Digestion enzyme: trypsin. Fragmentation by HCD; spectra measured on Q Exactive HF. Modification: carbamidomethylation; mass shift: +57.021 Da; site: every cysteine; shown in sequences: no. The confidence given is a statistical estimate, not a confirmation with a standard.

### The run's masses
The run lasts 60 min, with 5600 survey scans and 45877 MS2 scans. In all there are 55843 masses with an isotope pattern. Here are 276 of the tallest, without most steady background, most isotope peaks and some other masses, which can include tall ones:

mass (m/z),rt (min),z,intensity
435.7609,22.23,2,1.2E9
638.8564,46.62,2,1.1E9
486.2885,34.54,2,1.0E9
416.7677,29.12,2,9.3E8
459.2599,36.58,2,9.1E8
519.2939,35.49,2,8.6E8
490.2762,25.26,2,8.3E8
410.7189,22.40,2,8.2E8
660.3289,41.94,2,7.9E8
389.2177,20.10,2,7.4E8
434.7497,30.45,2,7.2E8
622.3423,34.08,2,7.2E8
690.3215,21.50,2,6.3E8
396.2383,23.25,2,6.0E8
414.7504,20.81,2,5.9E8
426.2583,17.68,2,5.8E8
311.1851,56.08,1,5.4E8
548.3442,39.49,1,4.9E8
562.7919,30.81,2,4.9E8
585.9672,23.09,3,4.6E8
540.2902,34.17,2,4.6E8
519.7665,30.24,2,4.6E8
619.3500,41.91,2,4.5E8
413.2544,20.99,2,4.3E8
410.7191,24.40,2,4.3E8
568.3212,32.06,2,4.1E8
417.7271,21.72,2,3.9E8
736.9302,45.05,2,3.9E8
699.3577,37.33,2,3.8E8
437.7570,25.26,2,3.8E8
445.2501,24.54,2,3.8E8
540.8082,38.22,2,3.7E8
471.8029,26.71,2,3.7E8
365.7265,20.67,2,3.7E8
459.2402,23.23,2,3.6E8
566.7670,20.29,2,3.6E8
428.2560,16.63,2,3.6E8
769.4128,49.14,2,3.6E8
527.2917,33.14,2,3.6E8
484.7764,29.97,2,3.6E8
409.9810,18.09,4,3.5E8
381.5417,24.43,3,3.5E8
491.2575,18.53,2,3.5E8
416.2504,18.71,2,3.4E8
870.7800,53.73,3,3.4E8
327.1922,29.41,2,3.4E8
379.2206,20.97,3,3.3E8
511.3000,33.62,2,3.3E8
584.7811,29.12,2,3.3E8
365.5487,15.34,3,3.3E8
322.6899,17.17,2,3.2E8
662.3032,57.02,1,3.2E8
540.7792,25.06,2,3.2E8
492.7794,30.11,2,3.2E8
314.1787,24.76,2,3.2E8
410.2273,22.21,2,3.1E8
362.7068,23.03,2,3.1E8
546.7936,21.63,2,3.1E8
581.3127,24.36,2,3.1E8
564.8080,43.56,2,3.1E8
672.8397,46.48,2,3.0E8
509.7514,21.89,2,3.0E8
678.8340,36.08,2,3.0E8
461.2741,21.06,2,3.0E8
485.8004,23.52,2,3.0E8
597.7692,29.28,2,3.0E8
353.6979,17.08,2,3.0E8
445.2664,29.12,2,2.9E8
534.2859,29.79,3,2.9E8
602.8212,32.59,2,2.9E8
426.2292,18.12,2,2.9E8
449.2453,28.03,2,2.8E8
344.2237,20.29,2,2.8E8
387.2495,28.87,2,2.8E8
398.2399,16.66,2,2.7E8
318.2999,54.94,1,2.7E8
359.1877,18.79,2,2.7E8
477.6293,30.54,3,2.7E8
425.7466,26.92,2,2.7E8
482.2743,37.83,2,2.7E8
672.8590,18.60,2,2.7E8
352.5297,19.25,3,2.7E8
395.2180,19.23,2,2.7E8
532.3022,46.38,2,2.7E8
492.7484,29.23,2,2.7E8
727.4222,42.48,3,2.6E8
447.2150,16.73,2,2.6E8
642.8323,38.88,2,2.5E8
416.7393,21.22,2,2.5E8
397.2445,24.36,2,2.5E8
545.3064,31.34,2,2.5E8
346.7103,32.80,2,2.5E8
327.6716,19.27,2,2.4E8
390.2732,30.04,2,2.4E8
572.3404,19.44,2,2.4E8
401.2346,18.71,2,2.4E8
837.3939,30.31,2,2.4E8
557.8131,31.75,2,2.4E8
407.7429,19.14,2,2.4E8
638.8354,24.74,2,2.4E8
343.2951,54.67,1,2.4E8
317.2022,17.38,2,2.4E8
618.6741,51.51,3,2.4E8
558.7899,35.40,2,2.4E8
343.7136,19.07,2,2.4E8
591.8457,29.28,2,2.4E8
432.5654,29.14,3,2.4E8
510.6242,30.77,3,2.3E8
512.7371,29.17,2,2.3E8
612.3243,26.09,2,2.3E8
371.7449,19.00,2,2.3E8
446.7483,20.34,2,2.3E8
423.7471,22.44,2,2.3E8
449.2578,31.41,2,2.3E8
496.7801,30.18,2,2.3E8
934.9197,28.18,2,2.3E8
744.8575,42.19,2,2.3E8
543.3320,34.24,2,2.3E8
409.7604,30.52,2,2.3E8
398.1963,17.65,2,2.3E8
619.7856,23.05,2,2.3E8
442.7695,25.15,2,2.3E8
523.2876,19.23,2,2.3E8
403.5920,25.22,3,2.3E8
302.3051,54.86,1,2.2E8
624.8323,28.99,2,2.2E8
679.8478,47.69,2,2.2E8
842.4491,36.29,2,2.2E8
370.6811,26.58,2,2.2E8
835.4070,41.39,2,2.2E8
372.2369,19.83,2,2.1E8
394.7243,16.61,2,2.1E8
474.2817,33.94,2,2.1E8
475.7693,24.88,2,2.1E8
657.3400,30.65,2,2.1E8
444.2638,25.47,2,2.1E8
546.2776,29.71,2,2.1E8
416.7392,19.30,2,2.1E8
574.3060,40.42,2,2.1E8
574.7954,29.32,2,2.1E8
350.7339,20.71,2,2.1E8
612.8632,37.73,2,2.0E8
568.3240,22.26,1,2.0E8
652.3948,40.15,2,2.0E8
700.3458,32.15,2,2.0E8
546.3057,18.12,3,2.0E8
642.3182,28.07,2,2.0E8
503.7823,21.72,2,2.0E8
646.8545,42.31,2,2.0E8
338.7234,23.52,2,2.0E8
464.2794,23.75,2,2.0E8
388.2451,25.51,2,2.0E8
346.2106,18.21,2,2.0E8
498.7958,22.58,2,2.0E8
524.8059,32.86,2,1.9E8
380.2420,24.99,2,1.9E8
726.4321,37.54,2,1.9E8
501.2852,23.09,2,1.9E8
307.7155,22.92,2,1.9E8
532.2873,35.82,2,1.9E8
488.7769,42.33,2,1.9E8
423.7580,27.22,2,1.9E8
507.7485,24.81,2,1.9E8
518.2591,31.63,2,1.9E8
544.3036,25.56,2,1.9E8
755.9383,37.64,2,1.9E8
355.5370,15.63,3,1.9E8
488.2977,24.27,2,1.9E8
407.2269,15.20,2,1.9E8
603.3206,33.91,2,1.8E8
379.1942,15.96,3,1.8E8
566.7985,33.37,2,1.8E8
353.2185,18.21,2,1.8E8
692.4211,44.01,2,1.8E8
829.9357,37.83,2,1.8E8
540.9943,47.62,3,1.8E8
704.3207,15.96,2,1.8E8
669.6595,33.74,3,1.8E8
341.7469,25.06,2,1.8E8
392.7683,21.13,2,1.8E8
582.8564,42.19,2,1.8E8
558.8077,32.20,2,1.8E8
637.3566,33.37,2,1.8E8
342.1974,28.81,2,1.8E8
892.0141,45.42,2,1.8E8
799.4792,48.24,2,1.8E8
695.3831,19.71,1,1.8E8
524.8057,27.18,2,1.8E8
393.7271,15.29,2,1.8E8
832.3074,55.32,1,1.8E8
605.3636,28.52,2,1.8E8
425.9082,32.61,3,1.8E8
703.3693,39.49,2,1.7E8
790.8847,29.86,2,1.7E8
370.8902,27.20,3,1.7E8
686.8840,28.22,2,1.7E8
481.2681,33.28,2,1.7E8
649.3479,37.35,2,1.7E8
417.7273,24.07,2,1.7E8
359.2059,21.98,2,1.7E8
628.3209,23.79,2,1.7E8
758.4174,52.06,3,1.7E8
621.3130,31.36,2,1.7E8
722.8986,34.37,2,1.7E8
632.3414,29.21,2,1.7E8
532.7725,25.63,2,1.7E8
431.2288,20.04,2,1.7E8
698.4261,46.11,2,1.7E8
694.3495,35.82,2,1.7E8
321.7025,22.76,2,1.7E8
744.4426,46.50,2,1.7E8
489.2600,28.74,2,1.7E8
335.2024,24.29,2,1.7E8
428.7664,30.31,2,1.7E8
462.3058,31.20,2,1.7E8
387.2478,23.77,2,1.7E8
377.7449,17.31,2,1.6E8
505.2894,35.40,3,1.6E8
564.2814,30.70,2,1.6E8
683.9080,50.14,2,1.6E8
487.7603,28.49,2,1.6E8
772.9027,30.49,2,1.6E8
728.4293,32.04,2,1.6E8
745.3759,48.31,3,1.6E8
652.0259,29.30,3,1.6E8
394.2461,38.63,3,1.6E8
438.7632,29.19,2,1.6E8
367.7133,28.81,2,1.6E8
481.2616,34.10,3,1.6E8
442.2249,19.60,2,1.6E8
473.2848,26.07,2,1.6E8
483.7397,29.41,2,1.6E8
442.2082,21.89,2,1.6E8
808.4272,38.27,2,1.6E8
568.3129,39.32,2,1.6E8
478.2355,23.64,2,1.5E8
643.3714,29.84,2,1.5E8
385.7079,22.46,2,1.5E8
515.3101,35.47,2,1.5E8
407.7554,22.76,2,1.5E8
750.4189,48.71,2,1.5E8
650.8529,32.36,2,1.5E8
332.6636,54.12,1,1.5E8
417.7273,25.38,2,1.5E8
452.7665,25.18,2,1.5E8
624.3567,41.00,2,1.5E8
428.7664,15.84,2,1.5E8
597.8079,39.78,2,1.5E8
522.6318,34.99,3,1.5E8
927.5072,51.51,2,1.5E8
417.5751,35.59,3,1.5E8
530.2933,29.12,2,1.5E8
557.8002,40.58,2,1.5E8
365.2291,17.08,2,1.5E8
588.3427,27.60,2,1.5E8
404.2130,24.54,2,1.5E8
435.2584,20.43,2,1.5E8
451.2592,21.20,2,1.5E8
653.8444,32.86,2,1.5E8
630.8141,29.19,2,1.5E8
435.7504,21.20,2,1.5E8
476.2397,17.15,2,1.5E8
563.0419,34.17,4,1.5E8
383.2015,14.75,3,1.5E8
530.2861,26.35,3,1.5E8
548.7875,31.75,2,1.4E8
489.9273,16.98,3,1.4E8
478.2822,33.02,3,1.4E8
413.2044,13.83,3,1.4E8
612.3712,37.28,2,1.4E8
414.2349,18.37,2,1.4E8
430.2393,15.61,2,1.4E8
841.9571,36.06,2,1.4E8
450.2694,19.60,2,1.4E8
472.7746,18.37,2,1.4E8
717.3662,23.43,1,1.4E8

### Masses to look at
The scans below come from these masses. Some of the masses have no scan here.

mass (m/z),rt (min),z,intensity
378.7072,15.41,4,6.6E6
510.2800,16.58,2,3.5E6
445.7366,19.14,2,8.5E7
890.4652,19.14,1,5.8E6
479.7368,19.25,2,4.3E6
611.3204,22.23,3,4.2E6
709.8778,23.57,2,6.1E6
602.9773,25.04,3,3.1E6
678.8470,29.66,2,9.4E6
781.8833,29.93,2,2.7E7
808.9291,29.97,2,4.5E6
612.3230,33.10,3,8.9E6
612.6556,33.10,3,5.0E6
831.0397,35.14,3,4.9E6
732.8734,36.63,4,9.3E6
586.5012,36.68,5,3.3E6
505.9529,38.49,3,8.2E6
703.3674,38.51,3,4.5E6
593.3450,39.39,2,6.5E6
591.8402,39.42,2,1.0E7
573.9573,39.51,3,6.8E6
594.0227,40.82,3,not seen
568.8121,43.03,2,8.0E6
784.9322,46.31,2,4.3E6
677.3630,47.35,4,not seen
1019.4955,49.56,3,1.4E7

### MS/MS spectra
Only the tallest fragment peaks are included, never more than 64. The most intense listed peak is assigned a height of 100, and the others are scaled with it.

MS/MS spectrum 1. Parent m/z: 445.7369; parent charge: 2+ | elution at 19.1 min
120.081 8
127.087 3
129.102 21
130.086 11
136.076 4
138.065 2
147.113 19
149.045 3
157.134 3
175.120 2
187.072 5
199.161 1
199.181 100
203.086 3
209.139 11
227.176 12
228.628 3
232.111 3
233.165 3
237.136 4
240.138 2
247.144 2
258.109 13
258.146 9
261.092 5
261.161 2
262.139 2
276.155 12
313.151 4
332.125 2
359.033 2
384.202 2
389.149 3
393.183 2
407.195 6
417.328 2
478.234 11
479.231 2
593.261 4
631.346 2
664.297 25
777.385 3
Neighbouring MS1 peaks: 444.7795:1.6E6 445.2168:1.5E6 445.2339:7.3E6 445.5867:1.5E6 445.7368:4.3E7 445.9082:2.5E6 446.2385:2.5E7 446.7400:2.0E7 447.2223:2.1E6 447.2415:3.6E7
Peptide matches:
* LIADAMEK - 0.99
Peak assignments: 147.11 is y1, 276.16 is y2, 407.20 is y3, 478.23 is y4, 593.26 is y5, 664.30 is y6, 777.39 is y7, 227.18 is b2, 129.10 is y1-H2O, 130.09 is y1-NH3, 258.15 is y2-H2O, 199.18 is a2, 187.07 is int(AD), 203.09 is int(AM), 258.11 is int(ADA), 261.09 is int(ME), 332.13 is int(AME), 389.15 is int(ADAM)

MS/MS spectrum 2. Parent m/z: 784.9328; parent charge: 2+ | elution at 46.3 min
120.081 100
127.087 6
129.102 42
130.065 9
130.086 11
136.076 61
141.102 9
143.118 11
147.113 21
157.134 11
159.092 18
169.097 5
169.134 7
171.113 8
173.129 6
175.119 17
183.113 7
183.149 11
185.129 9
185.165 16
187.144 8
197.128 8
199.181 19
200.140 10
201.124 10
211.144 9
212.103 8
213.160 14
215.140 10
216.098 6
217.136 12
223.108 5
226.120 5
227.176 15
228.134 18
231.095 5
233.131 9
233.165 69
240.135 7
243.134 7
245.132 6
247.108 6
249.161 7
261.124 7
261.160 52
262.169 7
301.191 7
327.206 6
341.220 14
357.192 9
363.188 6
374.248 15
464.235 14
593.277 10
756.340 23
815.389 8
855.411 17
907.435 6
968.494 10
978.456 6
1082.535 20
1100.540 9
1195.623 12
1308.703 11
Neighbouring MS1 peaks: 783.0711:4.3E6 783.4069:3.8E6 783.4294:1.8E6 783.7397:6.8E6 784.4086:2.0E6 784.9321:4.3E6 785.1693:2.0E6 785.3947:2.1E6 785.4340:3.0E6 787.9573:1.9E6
Peptide matches:
* FILLNLVYETTDK - 0.99
Peak assignments: 147.11 is y1, 363.19 is y3, 464.24 is y4, 593.28 is y5, 756.34 is y6, 855.41 is y7, 968.49 is y8, 1082.54 is y9, 1195.62 is y10, 1308.70 is y11, 261.16 is b2, 374.25 is b3, 129.10 is y1-H2O, 130.09 is y1-NH3, 233.17 is a2, 185.17 is int(LV-CO), 199.18 is int(IL-CO), 200.14 is int(LN-CO), 213.16 is int(LV), 227.18 is int(IL), 228.13 is int(LN), 327.21 is int(NLV), 341.22 is int(LLN), 120.08 is Imm-F, 136.08 is Imm-Y

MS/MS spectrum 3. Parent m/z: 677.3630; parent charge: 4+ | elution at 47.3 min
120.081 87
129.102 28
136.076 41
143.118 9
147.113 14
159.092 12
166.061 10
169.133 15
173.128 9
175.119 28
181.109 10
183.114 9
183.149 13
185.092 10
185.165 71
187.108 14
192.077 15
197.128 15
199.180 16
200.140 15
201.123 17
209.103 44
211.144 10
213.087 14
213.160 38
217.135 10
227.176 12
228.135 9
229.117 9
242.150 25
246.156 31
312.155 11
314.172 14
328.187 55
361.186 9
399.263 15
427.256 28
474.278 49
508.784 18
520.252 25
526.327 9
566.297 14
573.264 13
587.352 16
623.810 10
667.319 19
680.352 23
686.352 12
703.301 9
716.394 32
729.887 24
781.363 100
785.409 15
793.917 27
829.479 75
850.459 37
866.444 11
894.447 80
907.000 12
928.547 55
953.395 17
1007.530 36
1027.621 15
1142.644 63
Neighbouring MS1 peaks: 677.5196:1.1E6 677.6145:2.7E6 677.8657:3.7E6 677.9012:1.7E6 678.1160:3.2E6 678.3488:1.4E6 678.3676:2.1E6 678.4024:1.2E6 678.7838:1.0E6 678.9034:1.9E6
Peptide matches:
* AHPDVFNILLQVLDDGRLTDNKGR - 0.99
Peak assignments: 175.12 is y1, 474.28 is y4, 508.78 is y9^2, 566.30 is y10^2, 623.81 is y11^2, 680.35 is y12^2, 729.89 is y13^2, 793.92 is y14^2, 850.46 is y15^2, 907.00 is y16^2, 209.10 is b2, 520.25 is b5, 667.32 is b6, 781.36 is b7, 894.45 is b8, 1007.53 is b9, 785.41 is y14-NH3^2, 181.11 is a2, 185.09 is int(PD-CO), 185.17 is int(VL-CO), 199.18 is int(IL-CO), 200.14 is int(NI-CO), 201.12 is int(LD-CO), 213.09 is int(PD), 213.16 is int(VL), 227.18 is int(IL), 228.14 is int(NI), 229.12 is int(LD), 242.15 is int(LQ), 312.16 is int(PDV), 328.19 is int(VLD), 361.19 is int(VFN), 573.26 is int(PDVFN), 686.35 is int(PDVFNI), 120.08 is Imm-F

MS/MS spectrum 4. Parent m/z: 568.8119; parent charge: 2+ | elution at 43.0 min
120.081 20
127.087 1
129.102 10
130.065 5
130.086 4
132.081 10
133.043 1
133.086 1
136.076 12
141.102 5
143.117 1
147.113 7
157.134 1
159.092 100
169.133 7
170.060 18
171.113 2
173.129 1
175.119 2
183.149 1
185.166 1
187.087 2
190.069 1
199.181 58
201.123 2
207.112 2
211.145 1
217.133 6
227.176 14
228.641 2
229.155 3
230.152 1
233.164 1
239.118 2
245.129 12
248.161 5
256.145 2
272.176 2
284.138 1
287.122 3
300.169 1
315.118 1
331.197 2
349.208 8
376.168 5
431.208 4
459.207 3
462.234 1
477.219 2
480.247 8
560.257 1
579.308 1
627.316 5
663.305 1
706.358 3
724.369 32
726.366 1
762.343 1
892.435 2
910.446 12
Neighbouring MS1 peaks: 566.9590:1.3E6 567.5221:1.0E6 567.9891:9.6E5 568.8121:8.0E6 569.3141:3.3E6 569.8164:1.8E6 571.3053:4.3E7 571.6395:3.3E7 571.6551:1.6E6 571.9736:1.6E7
Peptide matches:
* LIWPFMTTK - 0.99
Peak assignments: 147.11 is y1, 248.16 is y2, 349.21 is y3, 480.25 is y4, 627.32 is y5, 724.37 is y6, 910.45 is y7, 227.18 is b2, 129.10 is y1-H2O, 130.09 is y1-NH3, 230.15 is y2-H2O, 331.20 is y3-H2O, 462.23 is y4-H2O, 706.36 is y6-H2O, 892.44 is y7-H2O, 199.18 is a2, 217.13 is int(PF-CO), 245.13 is int(PF), 256.15 is int(WP-CO), 272.18 is int(IW-CO), 284.14 is int(WP), 300.17 is int(IW), 376.17 is int(PFM), 431.21 is int(WPF), 477.22 is int(PFMT), 120.08 is Imm-F, 159.09 is Imm-W

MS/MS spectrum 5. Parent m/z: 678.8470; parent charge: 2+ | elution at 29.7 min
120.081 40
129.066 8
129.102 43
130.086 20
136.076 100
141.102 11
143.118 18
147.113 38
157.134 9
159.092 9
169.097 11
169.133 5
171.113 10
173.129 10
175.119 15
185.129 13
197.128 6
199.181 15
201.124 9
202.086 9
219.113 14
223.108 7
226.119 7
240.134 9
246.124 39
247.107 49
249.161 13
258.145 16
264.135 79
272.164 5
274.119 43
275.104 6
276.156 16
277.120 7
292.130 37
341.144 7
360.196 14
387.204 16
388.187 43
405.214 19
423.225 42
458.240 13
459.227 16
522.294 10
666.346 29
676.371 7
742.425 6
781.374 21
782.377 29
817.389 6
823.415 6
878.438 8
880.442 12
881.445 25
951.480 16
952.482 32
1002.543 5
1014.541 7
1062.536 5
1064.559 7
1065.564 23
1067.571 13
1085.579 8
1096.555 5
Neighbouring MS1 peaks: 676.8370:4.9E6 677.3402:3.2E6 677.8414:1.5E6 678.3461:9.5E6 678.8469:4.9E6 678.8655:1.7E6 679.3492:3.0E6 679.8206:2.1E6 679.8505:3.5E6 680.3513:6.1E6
Peptide matches:
* QYIAVDGSVFEK selected as M+1 - 0.99
Peak assignments: 147.11 is y1, 276.16 is y2, 423.23 is y3, 522.29 is y4, 666.35 is y6, 781.37 is y7, 880.44 is y8, 951.48 is y9, 1064.56 is y10, 292.13 is b2, 405.21 is b3, 129.10 is y1-H2O, 130.09 is y1-NH3, 258.15 is y2-H2O, 274.12 is b2-H2O, 275.10 is b2-NH3, 387.20 is b3-H2O, 388.19 is b3-NH3, 458.24 is b4-H2O, 459.23 is b4-NH3, 1062.54 is b10-H2O, 264.14 is a2, 143.12 is int(AV-CO), 157.13 is int(IA-CO), 171.11 is int(AV), 185.13 is int(IA), 277.12 is int(FE), 120.08 is Imm-F, 136.08 is Imm-Y, 782.38 is y7 13C, 881.45 is y8 13C, 952.48 is y9 13C, 1065.56 is y10 13C

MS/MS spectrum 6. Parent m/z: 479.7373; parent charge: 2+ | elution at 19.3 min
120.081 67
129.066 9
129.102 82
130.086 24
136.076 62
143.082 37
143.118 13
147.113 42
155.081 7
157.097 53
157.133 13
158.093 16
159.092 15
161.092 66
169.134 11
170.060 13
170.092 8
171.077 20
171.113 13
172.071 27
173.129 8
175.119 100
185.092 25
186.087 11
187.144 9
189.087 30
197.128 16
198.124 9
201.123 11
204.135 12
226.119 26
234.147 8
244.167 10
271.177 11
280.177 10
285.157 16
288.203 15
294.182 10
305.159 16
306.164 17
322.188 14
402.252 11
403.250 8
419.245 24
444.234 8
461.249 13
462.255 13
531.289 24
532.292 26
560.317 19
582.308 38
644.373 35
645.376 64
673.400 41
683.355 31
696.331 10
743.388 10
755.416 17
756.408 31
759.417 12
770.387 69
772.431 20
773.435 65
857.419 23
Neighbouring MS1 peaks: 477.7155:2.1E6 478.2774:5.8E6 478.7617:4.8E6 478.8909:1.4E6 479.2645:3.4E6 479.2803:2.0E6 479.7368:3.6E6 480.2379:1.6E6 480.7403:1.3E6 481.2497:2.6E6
Peptide matches:
* TSSTYMLR - 0.99
Peak assignments: 175.12 is y1, 288.20 is y2, 419.25 is y3, 582.31 is y4, 683.36 is y5, 770.39 is y6, 857.42 is y7, 189.09 is b2, 158.09 is y1-NH3, 271.18 is y2-NH3, 171.08 is b2-H2O, 161.09 is a2, 136.08 is Imm-Y

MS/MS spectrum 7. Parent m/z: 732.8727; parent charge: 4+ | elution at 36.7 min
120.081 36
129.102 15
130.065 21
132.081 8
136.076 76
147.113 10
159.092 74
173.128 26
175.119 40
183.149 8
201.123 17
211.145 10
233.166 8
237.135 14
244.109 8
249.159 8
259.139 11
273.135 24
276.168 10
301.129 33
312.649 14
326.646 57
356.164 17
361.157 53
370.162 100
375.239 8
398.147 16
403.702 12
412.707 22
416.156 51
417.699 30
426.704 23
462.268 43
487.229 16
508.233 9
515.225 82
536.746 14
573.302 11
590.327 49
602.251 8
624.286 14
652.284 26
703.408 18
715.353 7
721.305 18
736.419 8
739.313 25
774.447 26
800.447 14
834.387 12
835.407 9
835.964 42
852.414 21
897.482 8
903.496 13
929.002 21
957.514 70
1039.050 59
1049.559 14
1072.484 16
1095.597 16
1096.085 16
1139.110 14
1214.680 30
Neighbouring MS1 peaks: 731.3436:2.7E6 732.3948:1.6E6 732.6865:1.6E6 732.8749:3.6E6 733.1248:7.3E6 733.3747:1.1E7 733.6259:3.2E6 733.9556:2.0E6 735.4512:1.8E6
Peptide matches:
* HYDVHSLYGWAQTRPTLEALQSVTR - 0.99
Peak assignments: 175.12 is y1, 276.17 is y2, 375.24 is y3, 462.27 is y4, 590.33 is y5, 703.41 is y6, 774.45 is y7, 903.50 is y8, 1214.68 is y11, 736.42 is y13^2, 800.45 is y14^2, 835.96 is y15^2, 929.00 is y16^2, 957.51 is y17^2, 1039.05 is y18^2, 1095.60 is y19^2, 1139.11 is y20^2, 301.13 is b2, 416.16 is b3, 515.23 is b4, 652.28 is b5, 326.65 is b5^2, 739.31 is b6, 370.16 is b6^2, 426.70 is b7^2, 508.23 is b8^2, 1072.48 is b9, 536.75 is b9^2, 259.14 is y2-NH3, 573.30 is y5-NH3, 398.15 is b3-H2O, 721.31 is b6-H2O, 361.16 is b6-H2O^2, 834.39 is b7-H2O, 417.70 is b7-H2O^2, 273.14 is a2, 487.23 is a4, 624.29 is a5, 173.13 is int(SL-CO), 201.12 is int(SL), 237.14 is int(VH), 244.11 is int(GW), 136.08 is Imm-Y, 159.09 is Imm-W

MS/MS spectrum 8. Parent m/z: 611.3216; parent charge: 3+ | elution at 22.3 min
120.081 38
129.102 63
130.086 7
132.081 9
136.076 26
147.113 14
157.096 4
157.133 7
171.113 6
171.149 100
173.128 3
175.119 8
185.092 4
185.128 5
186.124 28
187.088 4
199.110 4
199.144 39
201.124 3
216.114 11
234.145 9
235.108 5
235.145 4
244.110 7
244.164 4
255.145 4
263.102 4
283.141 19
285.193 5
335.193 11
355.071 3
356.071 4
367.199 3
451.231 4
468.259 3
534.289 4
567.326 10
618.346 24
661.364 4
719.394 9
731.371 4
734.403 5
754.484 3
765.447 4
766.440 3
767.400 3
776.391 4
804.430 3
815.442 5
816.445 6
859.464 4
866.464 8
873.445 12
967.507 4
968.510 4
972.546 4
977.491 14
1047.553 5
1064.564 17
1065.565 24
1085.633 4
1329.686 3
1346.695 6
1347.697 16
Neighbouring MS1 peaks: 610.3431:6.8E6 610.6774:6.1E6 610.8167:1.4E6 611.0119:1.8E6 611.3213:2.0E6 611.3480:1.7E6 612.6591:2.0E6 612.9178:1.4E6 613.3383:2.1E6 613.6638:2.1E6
Peptide matches:
* FDENAAVIIKDDKTPR - 0.90
Peak assignments: 175.12 is y1, 731.37 is y6, 859.46 is y7, 972.55 is y8, 1085.63 is y9, 263.10 is b2, 255.15 is y2-NH3, 235.11 is a2, 120.08 is Imm-F

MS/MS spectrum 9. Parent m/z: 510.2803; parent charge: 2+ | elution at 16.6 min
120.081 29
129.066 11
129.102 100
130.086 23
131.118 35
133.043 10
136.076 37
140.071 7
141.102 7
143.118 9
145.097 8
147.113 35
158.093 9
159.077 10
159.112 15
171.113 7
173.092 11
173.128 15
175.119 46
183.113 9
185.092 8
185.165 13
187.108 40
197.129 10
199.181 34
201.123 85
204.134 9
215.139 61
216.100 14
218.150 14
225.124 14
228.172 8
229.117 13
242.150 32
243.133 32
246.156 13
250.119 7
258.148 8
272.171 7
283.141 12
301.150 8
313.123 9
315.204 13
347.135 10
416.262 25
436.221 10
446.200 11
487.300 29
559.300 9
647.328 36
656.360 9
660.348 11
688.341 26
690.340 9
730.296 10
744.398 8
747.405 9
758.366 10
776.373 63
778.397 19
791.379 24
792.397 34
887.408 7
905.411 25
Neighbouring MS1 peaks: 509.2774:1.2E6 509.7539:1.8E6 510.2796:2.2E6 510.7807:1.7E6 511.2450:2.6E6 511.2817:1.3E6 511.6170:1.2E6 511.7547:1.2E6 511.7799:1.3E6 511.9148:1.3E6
Peptide matches:
* QINAFVEAK - 0.30
* none of these - 0.70
Peak assignments: 147.11 is y1, 218.15 is y2, 778.40 is y7, 242.15 is b2, 129.10 is y1-H2O, 130.09 is y1-NH3, 201.12 is y2-NH3, 647.33 is y6-NH3, 225.12 is b2-NH3, 120.08 is Imm-F

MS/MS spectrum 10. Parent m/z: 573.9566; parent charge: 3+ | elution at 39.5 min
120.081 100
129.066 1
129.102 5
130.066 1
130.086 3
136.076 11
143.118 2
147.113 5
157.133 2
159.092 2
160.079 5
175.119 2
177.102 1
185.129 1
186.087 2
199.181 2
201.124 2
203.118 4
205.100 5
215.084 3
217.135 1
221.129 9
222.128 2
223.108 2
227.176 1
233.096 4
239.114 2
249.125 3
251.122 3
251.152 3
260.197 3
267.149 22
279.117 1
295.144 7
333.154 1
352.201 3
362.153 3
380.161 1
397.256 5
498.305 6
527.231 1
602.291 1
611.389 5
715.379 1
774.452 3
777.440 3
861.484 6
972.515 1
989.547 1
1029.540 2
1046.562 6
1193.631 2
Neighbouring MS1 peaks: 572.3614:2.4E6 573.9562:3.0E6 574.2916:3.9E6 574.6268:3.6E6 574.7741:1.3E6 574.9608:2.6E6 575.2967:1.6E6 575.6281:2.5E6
Peptide matches:
* FFMTFGQSYLTHLK - 0.99
Peak assignments: 147.11 is y1, 260.20 is y2, 397.26 is y3, 498.31 is y4, 611.39 is y5, 774.45 is y6, 861.48 is y7, 989.55 is y8, 1046.56 is y9, 1193.63 is y10, 295.14 is b2, 527.23 is b4, 129.10 is y1-H2O, 130.09 is y1-NH3, 972.52 is y8-NH3, 1029.54 is y9-NH3, 267.15 is a2, 186.09 is int(GQ), 205.10 is int(MT-CO), 215.08 is int(MT-H2O), 221.13 is int(TF-CO), 233.10 is int(MT), 239.11 is int(TH), 249.13 is int(TF), 251.12 is int(FM-CO), 251.15 is int(HL), 279.12 is int(FM), 333.15 is int(FGQ), 352.20 is int(LTH), 120.08 is Imm-F, 136.08 is Imm-Y

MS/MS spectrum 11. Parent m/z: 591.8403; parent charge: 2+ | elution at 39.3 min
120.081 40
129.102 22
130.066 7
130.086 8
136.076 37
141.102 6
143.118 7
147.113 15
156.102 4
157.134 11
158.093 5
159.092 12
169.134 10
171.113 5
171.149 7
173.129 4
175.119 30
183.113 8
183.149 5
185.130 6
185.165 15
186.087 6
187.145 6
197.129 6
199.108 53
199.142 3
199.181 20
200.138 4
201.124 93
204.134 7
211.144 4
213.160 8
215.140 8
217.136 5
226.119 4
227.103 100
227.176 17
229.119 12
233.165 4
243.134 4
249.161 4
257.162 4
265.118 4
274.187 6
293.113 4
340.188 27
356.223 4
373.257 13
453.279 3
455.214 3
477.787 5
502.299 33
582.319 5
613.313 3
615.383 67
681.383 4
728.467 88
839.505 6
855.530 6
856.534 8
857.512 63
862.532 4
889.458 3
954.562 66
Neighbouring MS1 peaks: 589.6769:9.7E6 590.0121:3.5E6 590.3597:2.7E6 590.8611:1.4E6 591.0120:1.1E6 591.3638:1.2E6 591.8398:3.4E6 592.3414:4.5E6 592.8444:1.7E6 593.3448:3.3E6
Peptide matches:
* DLPEIIEVVR - 0.99
Peak assignments: 175.12 is y1, 274.19 is y2, 373.26 is y3, 502.30 is y4, 615.38 is y5, 728.47 is y6, 857.51 is y7, 954.56 is y8, 477.79 is y8^2, 229.12 is b2, 455.21 is b4, 681.38 is b6, 158.09 is y1-NH3, 257.16 is y2-NH3, 839.51 is y7-H2O, 201.12 is a2, 183.15 is int(LP-CO), 199.11 is int(PE-CO), 199.18 is int(II-CO), 211.14 is int(LP), 215.14 is int(EI-CO), 227.10 is int(PE), 227.18 is int(II), 243.13 is int(EI), 340.19 is int(LPE)

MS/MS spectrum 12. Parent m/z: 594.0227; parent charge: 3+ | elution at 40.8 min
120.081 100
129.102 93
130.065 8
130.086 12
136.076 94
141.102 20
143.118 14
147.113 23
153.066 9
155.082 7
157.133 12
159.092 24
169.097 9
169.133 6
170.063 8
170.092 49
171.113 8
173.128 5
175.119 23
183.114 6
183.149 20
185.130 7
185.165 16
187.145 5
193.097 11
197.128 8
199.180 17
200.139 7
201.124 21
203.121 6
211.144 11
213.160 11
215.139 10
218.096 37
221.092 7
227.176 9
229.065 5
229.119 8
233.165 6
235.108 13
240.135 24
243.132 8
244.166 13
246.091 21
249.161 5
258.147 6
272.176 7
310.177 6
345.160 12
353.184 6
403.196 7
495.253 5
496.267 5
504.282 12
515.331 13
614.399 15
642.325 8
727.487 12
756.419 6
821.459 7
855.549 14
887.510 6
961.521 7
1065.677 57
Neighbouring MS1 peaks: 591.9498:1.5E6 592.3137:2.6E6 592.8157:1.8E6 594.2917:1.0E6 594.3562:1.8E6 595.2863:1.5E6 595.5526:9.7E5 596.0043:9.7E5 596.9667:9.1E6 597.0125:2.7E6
Peptide matches:
* NMVLEKPIQLVNILR - 0.99
Peak assignments: 175.12 is y1, 515.33 is y4, 614.40 is y5, 727.49 is y6, 855.55 is y7, 1065.68 is y9, 246.09 is b2, 345.16 is b3, 229.07 is b2-NH3, 218.10 is a2

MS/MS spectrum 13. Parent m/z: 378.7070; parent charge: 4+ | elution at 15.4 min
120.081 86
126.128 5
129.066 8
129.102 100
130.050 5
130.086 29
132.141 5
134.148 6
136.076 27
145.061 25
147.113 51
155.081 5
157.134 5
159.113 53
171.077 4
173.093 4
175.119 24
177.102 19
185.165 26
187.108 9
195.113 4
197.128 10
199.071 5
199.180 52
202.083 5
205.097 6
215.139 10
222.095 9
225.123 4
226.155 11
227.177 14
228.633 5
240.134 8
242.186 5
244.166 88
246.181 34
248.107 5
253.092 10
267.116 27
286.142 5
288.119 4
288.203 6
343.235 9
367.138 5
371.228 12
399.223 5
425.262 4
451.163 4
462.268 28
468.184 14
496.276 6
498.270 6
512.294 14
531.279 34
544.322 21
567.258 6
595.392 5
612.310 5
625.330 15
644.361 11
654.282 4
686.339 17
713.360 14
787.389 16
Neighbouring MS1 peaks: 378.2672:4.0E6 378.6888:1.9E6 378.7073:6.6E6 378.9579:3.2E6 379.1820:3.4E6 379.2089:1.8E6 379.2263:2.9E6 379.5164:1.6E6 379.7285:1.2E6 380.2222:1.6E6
Peptide matches:
* IKEIESVTNHDVK - 0.95
Peak assignments: 147.11 is y1, 246.18 is y2, 498.27 is y4, 612.31 is y5, 713.36 is y6, 242.19 is b2, 371.23 is b3, 129.10 is y1-H2O, 130.09 is y1-NH3, 343.24 is a3

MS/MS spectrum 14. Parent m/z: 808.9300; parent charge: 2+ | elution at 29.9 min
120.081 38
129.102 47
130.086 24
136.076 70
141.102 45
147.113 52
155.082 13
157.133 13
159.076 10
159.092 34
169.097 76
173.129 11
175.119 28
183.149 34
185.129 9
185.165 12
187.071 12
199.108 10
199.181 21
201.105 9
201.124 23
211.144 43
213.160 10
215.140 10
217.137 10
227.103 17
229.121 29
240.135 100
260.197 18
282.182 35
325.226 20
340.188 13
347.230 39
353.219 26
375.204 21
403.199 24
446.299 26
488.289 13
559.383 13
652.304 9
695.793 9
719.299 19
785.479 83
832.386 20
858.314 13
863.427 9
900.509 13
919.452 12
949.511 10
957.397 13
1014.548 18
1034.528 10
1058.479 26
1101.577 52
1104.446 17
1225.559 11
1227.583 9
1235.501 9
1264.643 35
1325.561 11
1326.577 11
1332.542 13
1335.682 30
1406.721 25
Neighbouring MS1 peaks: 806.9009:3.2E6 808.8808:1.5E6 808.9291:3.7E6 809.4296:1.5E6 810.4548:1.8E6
Peptide matches:
* IPAAYSNDPEIVSLK - 0.99
Peak assignments: 147.11 is y1, 260.20 is y2, 347.23 is y3, 446.30 is y4, 559.38 is y5, 785.48 is y7, 900.51 is y8, 1014.55 is y9, 1101.58 is y10, 1264.64 is y11, 1335.68 is y12, 1406.72 is y13, 211.14 is b2, 282.18 is b3, 353.22 is b4, 832.39 is b8, 1058.48 is b10, 129.10 is y1-H2O, 130.09 is y1-NH3, 183.15 is a2, 325.23 is a4, 141.10 is int(PA-CO), 169.10 is int(PA), 173.13 is int(SL-CO), 185.17 is int(IV-CO), 199.11 is int(PE-CO), 201.12 is int(SL), 213.16 is int(IV), 227.10 is int(PE), 240.14 is int(PAA), 340.19 is int(PEI), 403.20 is int(PAAY), 136.08 is Imm-Y

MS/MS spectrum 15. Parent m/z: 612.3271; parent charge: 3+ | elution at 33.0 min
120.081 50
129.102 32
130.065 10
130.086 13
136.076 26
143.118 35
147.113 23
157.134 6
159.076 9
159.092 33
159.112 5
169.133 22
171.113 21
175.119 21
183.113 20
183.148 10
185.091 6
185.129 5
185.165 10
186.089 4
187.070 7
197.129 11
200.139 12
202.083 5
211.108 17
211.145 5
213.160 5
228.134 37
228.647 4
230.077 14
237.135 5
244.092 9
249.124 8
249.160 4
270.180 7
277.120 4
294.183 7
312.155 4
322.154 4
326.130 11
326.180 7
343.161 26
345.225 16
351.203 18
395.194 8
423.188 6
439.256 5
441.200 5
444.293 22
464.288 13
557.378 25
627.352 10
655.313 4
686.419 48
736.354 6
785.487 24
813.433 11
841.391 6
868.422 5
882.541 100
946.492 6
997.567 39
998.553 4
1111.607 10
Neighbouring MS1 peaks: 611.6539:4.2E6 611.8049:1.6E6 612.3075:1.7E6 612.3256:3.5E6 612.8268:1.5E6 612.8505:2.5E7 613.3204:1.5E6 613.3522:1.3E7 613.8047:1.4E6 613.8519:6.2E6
Peptide matches:
* VAIVHGGNSGQWYLGFK selected as M+2 - 0.85
* none of these - 0.15
Peak assignments: 147.11 is y1, 294.18 is y2, 351.20 is y3, 464.29 is y4, 627.35 is y5, 813.43 is y6, 171.11 is b2, 129.10 is y1-H2O, 130.09 is y1-NH3, 143.12 is a2, 120.08 is Imm-F, 136.08 is Imm-Y, 159.09 is Imm-W

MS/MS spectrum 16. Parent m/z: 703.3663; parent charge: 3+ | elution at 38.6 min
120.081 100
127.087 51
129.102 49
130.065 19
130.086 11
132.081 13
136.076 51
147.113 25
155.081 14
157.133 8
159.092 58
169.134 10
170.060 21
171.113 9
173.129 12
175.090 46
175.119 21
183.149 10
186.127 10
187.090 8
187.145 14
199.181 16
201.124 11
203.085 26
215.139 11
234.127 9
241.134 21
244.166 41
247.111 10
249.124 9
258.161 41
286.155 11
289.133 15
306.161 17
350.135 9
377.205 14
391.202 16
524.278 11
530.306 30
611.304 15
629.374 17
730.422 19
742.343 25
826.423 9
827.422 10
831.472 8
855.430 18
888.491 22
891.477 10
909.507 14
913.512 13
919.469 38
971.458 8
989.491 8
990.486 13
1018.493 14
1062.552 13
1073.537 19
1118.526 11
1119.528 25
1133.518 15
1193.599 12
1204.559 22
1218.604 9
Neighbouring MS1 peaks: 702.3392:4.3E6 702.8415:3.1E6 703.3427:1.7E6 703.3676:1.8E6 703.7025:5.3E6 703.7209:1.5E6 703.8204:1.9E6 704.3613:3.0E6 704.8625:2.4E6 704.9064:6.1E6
Peptide matches:
* FEFRPLEPGFGTTVGNALR - 0.40
* none of these - 0.60
Peak assignments: 175.12 is y1, 530.31 is y5, 629.37 is y6, 730.42 is y7, 831.47 is y8, 888.49 is y9, 919.47 is b7, 1073.54 is b9, 249.12 is a2, 891.48 is a7, 120.08 is Imm-F

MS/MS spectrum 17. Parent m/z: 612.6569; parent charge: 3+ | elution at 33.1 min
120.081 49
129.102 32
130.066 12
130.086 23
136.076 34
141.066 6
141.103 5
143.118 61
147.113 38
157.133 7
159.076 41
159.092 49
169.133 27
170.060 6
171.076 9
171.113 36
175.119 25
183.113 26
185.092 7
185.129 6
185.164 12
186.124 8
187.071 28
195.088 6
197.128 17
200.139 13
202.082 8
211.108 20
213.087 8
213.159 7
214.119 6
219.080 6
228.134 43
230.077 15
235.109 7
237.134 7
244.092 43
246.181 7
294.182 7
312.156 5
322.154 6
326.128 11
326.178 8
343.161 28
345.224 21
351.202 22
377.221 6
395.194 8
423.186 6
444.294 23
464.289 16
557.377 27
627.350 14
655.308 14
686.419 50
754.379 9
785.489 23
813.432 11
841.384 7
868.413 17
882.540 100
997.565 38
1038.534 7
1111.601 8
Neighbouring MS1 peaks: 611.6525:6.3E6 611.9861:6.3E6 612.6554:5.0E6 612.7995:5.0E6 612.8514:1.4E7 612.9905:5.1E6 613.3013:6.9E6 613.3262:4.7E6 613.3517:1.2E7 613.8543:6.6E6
Peptide matches:
* VAIVHGGNSGQWYLGFK selected as M+3 - 0.90
Peak assignments: 147.11 is y1, 294.18 is y2, 351.20 is y3, 464.29 is y4, 627.35 is y5, 813.43 is y6, 171.11 is b2, 129.10 is y1-H2O, 130.09 is y1-NH3, 143.12 is a2, 120.08 is Imm-F, 136.08 is Imm-Y, 159.09 is Imm-W

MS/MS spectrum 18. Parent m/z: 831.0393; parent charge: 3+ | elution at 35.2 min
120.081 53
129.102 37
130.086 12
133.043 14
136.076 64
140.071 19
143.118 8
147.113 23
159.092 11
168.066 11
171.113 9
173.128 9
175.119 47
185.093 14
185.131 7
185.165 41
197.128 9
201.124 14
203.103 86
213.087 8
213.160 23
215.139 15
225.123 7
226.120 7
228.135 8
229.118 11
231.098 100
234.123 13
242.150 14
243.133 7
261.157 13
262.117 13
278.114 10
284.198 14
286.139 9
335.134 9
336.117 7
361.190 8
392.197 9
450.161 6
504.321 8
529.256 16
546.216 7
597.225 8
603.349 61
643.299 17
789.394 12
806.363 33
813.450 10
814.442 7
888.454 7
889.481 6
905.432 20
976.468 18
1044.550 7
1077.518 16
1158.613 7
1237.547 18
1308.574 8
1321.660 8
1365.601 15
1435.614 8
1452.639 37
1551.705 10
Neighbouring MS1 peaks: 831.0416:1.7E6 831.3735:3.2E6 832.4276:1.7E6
Peptide matches:
* TELDGYNFVSGACTAVYNHMNK - 0.99
Peak assignments: 147.11 is y1, 261.16 is y2, 392.20 is y3, 529.26 is y4, 643.30 is y5, 806.36 is y6, 905.43 is y7, 976.47 is y8, 1077.52 is y9, 1237.55 is y10, 1308.57 is y11, 1365.60 is y12, 1452.64 is y13, 1551.71 is y14, 231.10 is b2, 129.10 is y1-H2O, 130.09 is y1-NH3, 1435.61 is y13-NH3, 213.09 is b2-H2O, 203.10 is a2, 143.12 is int(AV-CO), 171.11 is int(AV), 201.12 is int(LD-CO), 215.14 is int(EL-CO), 225.12 is int(EL-H2O), 229.12 is int(LD), 234.12 is int(NF-CO), 243.13 is int(EL), 262.12 is int(NF), 278.11 is int(YN), 286.14 is int(LDG), 335.13 is int(GYN), 336.12 is int(DGY), 361.19 is int(NFV), 450.16 is int(DGYN), 546.22 is int(YNHM), 120.08 is Imm-F, 133.04 is Imm-C(cam), 136.08 is Imm-Y

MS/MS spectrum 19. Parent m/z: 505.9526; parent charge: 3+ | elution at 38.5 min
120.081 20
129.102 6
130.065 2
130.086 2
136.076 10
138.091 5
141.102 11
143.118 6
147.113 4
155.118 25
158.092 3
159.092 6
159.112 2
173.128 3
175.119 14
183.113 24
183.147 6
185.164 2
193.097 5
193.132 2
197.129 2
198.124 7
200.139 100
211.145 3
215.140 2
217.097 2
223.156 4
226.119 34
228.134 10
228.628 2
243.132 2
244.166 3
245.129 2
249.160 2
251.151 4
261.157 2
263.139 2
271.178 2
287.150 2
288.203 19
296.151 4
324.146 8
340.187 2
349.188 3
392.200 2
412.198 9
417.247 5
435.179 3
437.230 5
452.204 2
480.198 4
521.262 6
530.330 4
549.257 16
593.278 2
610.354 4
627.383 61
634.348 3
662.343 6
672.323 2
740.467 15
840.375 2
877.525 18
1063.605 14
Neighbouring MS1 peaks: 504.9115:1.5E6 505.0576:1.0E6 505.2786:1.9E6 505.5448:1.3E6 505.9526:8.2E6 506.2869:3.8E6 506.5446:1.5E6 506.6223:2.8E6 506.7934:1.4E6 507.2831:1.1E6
Peptide matches:
* NLPQWHIPIELR - 0.99
Peak assignments: 175.12 is y1, 288.20 is y2, 417.25 is y3, 530.33 is y4, 627.38 is y5, 740.47 is y6, 877.53 is y7, 1063.61 is y8, 228.13 is b2, 158.09 is y1-NH3, 271.18 is y2-NH3, 610.35 is y5-NH3, 200.14 is a2, 183.15 is int(LP-CO), 198.12 is int(PQ-CO), 211.15 is int(LP), 215.14 is int(IE-CO), 223.16 is int(HI-CO), 226.12 is int(PQ), 243.13 is int(IE), 251.15 is int(HI), 296.15 is int(WH-CO), 324.15 is int(WH), 340.19 is int(PIE), 412.20 is int(PQW), 437.23 is int(WHI), 452.20 is int(QWH), 549.26 is int(PQWH), 662.34 is int(PQWHI), 159.09 is Imm-W

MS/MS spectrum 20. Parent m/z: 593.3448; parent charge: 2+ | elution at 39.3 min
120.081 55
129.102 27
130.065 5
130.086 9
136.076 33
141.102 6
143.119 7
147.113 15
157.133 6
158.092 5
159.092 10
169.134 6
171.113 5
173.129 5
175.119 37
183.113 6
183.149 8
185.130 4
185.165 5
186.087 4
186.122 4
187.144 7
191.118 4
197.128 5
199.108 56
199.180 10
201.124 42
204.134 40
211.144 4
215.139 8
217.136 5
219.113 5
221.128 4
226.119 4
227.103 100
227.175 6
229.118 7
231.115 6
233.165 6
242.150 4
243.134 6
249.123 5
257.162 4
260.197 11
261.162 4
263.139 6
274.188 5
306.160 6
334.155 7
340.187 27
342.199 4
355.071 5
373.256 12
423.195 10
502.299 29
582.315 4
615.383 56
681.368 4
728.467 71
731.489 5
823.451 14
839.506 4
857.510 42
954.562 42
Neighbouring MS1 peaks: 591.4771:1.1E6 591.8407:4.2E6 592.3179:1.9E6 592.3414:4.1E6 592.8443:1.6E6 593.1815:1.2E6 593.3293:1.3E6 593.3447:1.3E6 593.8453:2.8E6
Peptide matches:
* DLPEIIEVVR selected as M+3 - 0.99
Peak assignments: 175.12 is y1, 274.19 is y2, 373.26 is y3, 502.30 is y4, 615.38 is y5, 728.47 is y6, 857.51 is y7, 954.56 is y8, 229.12 is b2, 158.09 is y1-NH3, 257.16 is y2-NH3, 839.51 is y7-H2O, 201.12 is a2, 340.19 is int(LPE), 582.32 is int(PEIIE)

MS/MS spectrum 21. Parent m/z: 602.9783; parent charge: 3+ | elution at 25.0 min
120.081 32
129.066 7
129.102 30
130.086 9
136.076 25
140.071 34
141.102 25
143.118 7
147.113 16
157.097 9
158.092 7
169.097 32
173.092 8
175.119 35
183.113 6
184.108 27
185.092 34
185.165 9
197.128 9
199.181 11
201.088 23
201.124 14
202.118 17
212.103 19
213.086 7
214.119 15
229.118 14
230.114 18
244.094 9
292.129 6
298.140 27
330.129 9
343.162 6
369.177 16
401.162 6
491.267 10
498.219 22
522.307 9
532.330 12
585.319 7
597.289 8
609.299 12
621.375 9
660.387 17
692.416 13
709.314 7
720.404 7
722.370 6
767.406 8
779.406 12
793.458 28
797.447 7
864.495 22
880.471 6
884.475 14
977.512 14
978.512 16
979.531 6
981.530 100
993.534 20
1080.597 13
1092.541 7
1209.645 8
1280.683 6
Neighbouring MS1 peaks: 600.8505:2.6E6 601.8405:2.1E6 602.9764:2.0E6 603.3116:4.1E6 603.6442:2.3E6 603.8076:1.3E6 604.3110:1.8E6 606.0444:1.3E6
Peptide matches:
* QTPAEAEVPSHQLMLR - 0.99
Peak assignments: 175.12 is y1, 532.33 is y4, 660.39 is y5, 797.45 is y6, 884.48 is y7, 981.53 is y8, 491.27 is y8^2, 1080.60 is y9, 1209.65 is y10, 1280.68 is y11, 230.11 is b2, 158.09 is y1-NH3, 212.10 is b2-H2O, 213.09 is b2-NH3, 709.31 is b7-H2O, 202.12 is a2, 298.14 is int(PAE), 330.13 is int(EAE), 369.18 is int(PAEA), 498.22 is int(PAEAE), 597.29 is int(PAEAEV)

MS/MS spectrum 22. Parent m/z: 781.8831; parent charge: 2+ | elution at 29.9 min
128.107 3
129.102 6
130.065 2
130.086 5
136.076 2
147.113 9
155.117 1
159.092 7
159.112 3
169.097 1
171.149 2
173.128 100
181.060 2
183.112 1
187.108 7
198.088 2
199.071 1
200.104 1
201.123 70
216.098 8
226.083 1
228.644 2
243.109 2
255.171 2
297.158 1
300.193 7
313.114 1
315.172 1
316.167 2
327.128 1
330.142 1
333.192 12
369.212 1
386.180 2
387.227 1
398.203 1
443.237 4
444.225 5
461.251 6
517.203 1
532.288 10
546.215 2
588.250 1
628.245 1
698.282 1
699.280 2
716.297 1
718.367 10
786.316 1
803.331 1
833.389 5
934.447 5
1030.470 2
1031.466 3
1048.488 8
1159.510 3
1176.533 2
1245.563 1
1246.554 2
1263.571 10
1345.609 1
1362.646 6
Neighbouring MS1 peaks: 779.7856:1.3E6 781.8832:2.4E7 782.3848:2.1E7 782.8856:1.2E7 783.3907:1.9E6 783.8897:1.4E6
Peptide matches:
* TVVSQNTDWAQWK - 0.99
Peak assignments: 147.11 is y1, 333.19 is y2, 461.25 is y3, 532.29 is y4, 718.37 is y5, 833.39 is y6, 934.45 is y7, 1048.49 is y8, 1176.53 is y9, 1263.57 is y10, 1362.65 is y11, 201.12 is b2, 300.19 is b3, 387.23 is b4, 129.10 is y1-H2O, 130.09 is y1-NH3, 316.17 is y2-NH3, 443.24 is y3-H2O, 444.23 is y3-NH3, 1030.47 is y8-H2O, 1159.51 is y9-NH3, 1245.56 is y10-H2O, 1246.55 is y10-NH3, 1345.61 is y11-NH3, 183.11 is b2-H2O, 369.21 is b4-H2O, 173.13 is a2, 159.11 is int(VS-CO), 169.10 is int(VS-H2O), 187.11 is int(VS), 198.09 is int(SQ-H2O), 200.10 is int(AQ), 216.10 is int(SQ), 243.11 is int(QN), 330.14 is int(SQN), 386.18 is int(WAQ), 517.20 is int(NTDW), 159.09 is Imm-W

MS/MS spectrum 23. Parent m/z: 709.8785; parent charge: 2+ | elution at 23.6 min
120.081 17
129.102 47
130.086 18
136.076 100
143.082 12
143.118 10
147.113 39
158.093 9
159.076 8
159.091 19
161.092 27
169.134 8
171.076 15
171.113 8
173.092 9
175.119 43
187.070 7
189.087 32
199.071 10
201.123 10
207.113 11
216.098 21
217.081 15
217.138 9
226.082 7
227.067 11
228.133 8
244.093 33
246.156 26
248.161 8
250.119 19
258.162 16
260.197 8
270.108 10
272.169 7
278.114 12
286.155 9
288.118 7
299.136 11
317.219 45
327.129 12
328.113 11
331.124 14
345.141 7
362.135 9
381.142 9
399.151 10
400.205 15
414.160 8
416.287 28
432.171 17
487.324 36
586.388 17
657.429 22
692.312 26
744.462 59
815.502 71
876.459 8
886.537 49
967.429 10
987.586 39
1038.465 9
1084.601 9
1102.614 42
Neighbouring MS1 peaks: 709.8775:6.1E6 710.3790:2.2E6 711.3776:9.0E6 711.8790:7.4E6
Peptide matches:
* TSQDTAASAVAVGLK - 0.99
Peak assignments: 147.11 is y1, 260.20 is y2, 317.22 is y3, 416.29 is y4, 487.32 is y5, 586.39 is y6, 657.43 is y7, 744.46 is y8, 815.50 is y9, 886.54 is y10, 987.59 is y11, 1102.61 is y12, 189.09 is b2, 432.17 is b4, 129.10 is y1-H2O, 130.09 is y1-NH3, 1084.60 is y12-H2O, 171.08 is b2-H2O, 299.14 is b3-H2O, 414.16 is b4-H2O, 161.09 is a2, 143.08 is int(AA), 143.12 is int(AV-CO), 159.08 is int(AS), 171.11 is int(AV), 173.09 is int(TA), 199.07 is int(DT-H2O), 216.10 is int(SQ), 217.08 is int(DT), 228.13 is int(AVG), 244.09 is int(QD), 270.11 is int(DTA-H2O), 288.12 is int(DTA), 327.13 is int(QDT-H2O), 331.12 is int(SQD), 345.14 is int(QDT)

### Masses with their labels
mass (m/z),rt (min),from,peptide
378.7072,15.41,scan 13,IKEIESVTNHDVK
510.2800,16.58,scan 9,QINAFVEAK (only a guess)
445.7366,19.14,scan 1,LIADAMEK
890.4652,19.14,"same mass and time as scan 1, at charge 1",LIADAMEK
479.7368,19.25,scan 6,TSSTYMLR
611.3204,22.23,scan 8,FDENAAVIIKDDKTPR
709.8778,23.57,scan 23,TSQDTAASAVAVGLK
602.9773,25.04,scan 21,QTPAEAEVPSHQLMLR
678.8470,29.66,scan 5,QYIAVDGSVFEK selected as M+1
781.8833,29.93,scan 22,TVVSQNTDWAQWK
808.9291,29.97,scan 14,IPAAYSNDPEIVSLK
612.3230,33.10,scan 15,VAIVHGGNSGQWYLGFK selected as M+2
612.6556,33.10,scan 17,VAIVHGGNSGQWYLGFK selected as M+3
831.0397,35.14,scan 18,TELDGYNFVSGACTAVYNHMNK
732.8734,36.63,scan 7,HYDVHSLYGWAQTRPTLEALQSVTR
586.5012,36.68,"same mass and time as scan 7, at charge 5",HYDVHSLYGWAQTRPTLEALQSVTR
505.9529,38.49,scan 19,NLPQWHIPIELR
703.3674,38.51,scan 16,FEFRPLEPGFGTTVGNALR (only a guess)
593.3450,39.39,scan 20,DLPEIIEVVR selected as M+3
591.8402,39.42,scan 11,DLPEIIEVVR
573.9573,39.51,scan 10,FFMTFGQSYLTHLK
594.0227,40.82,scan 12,NMVLEKPIQLVNILR
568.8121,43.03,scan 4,LIWPFMTTK
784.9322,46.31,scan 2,FILLNLVYETTDK
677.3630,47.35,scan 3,AHPDVFNILLQVLDDGRLTDNKGR
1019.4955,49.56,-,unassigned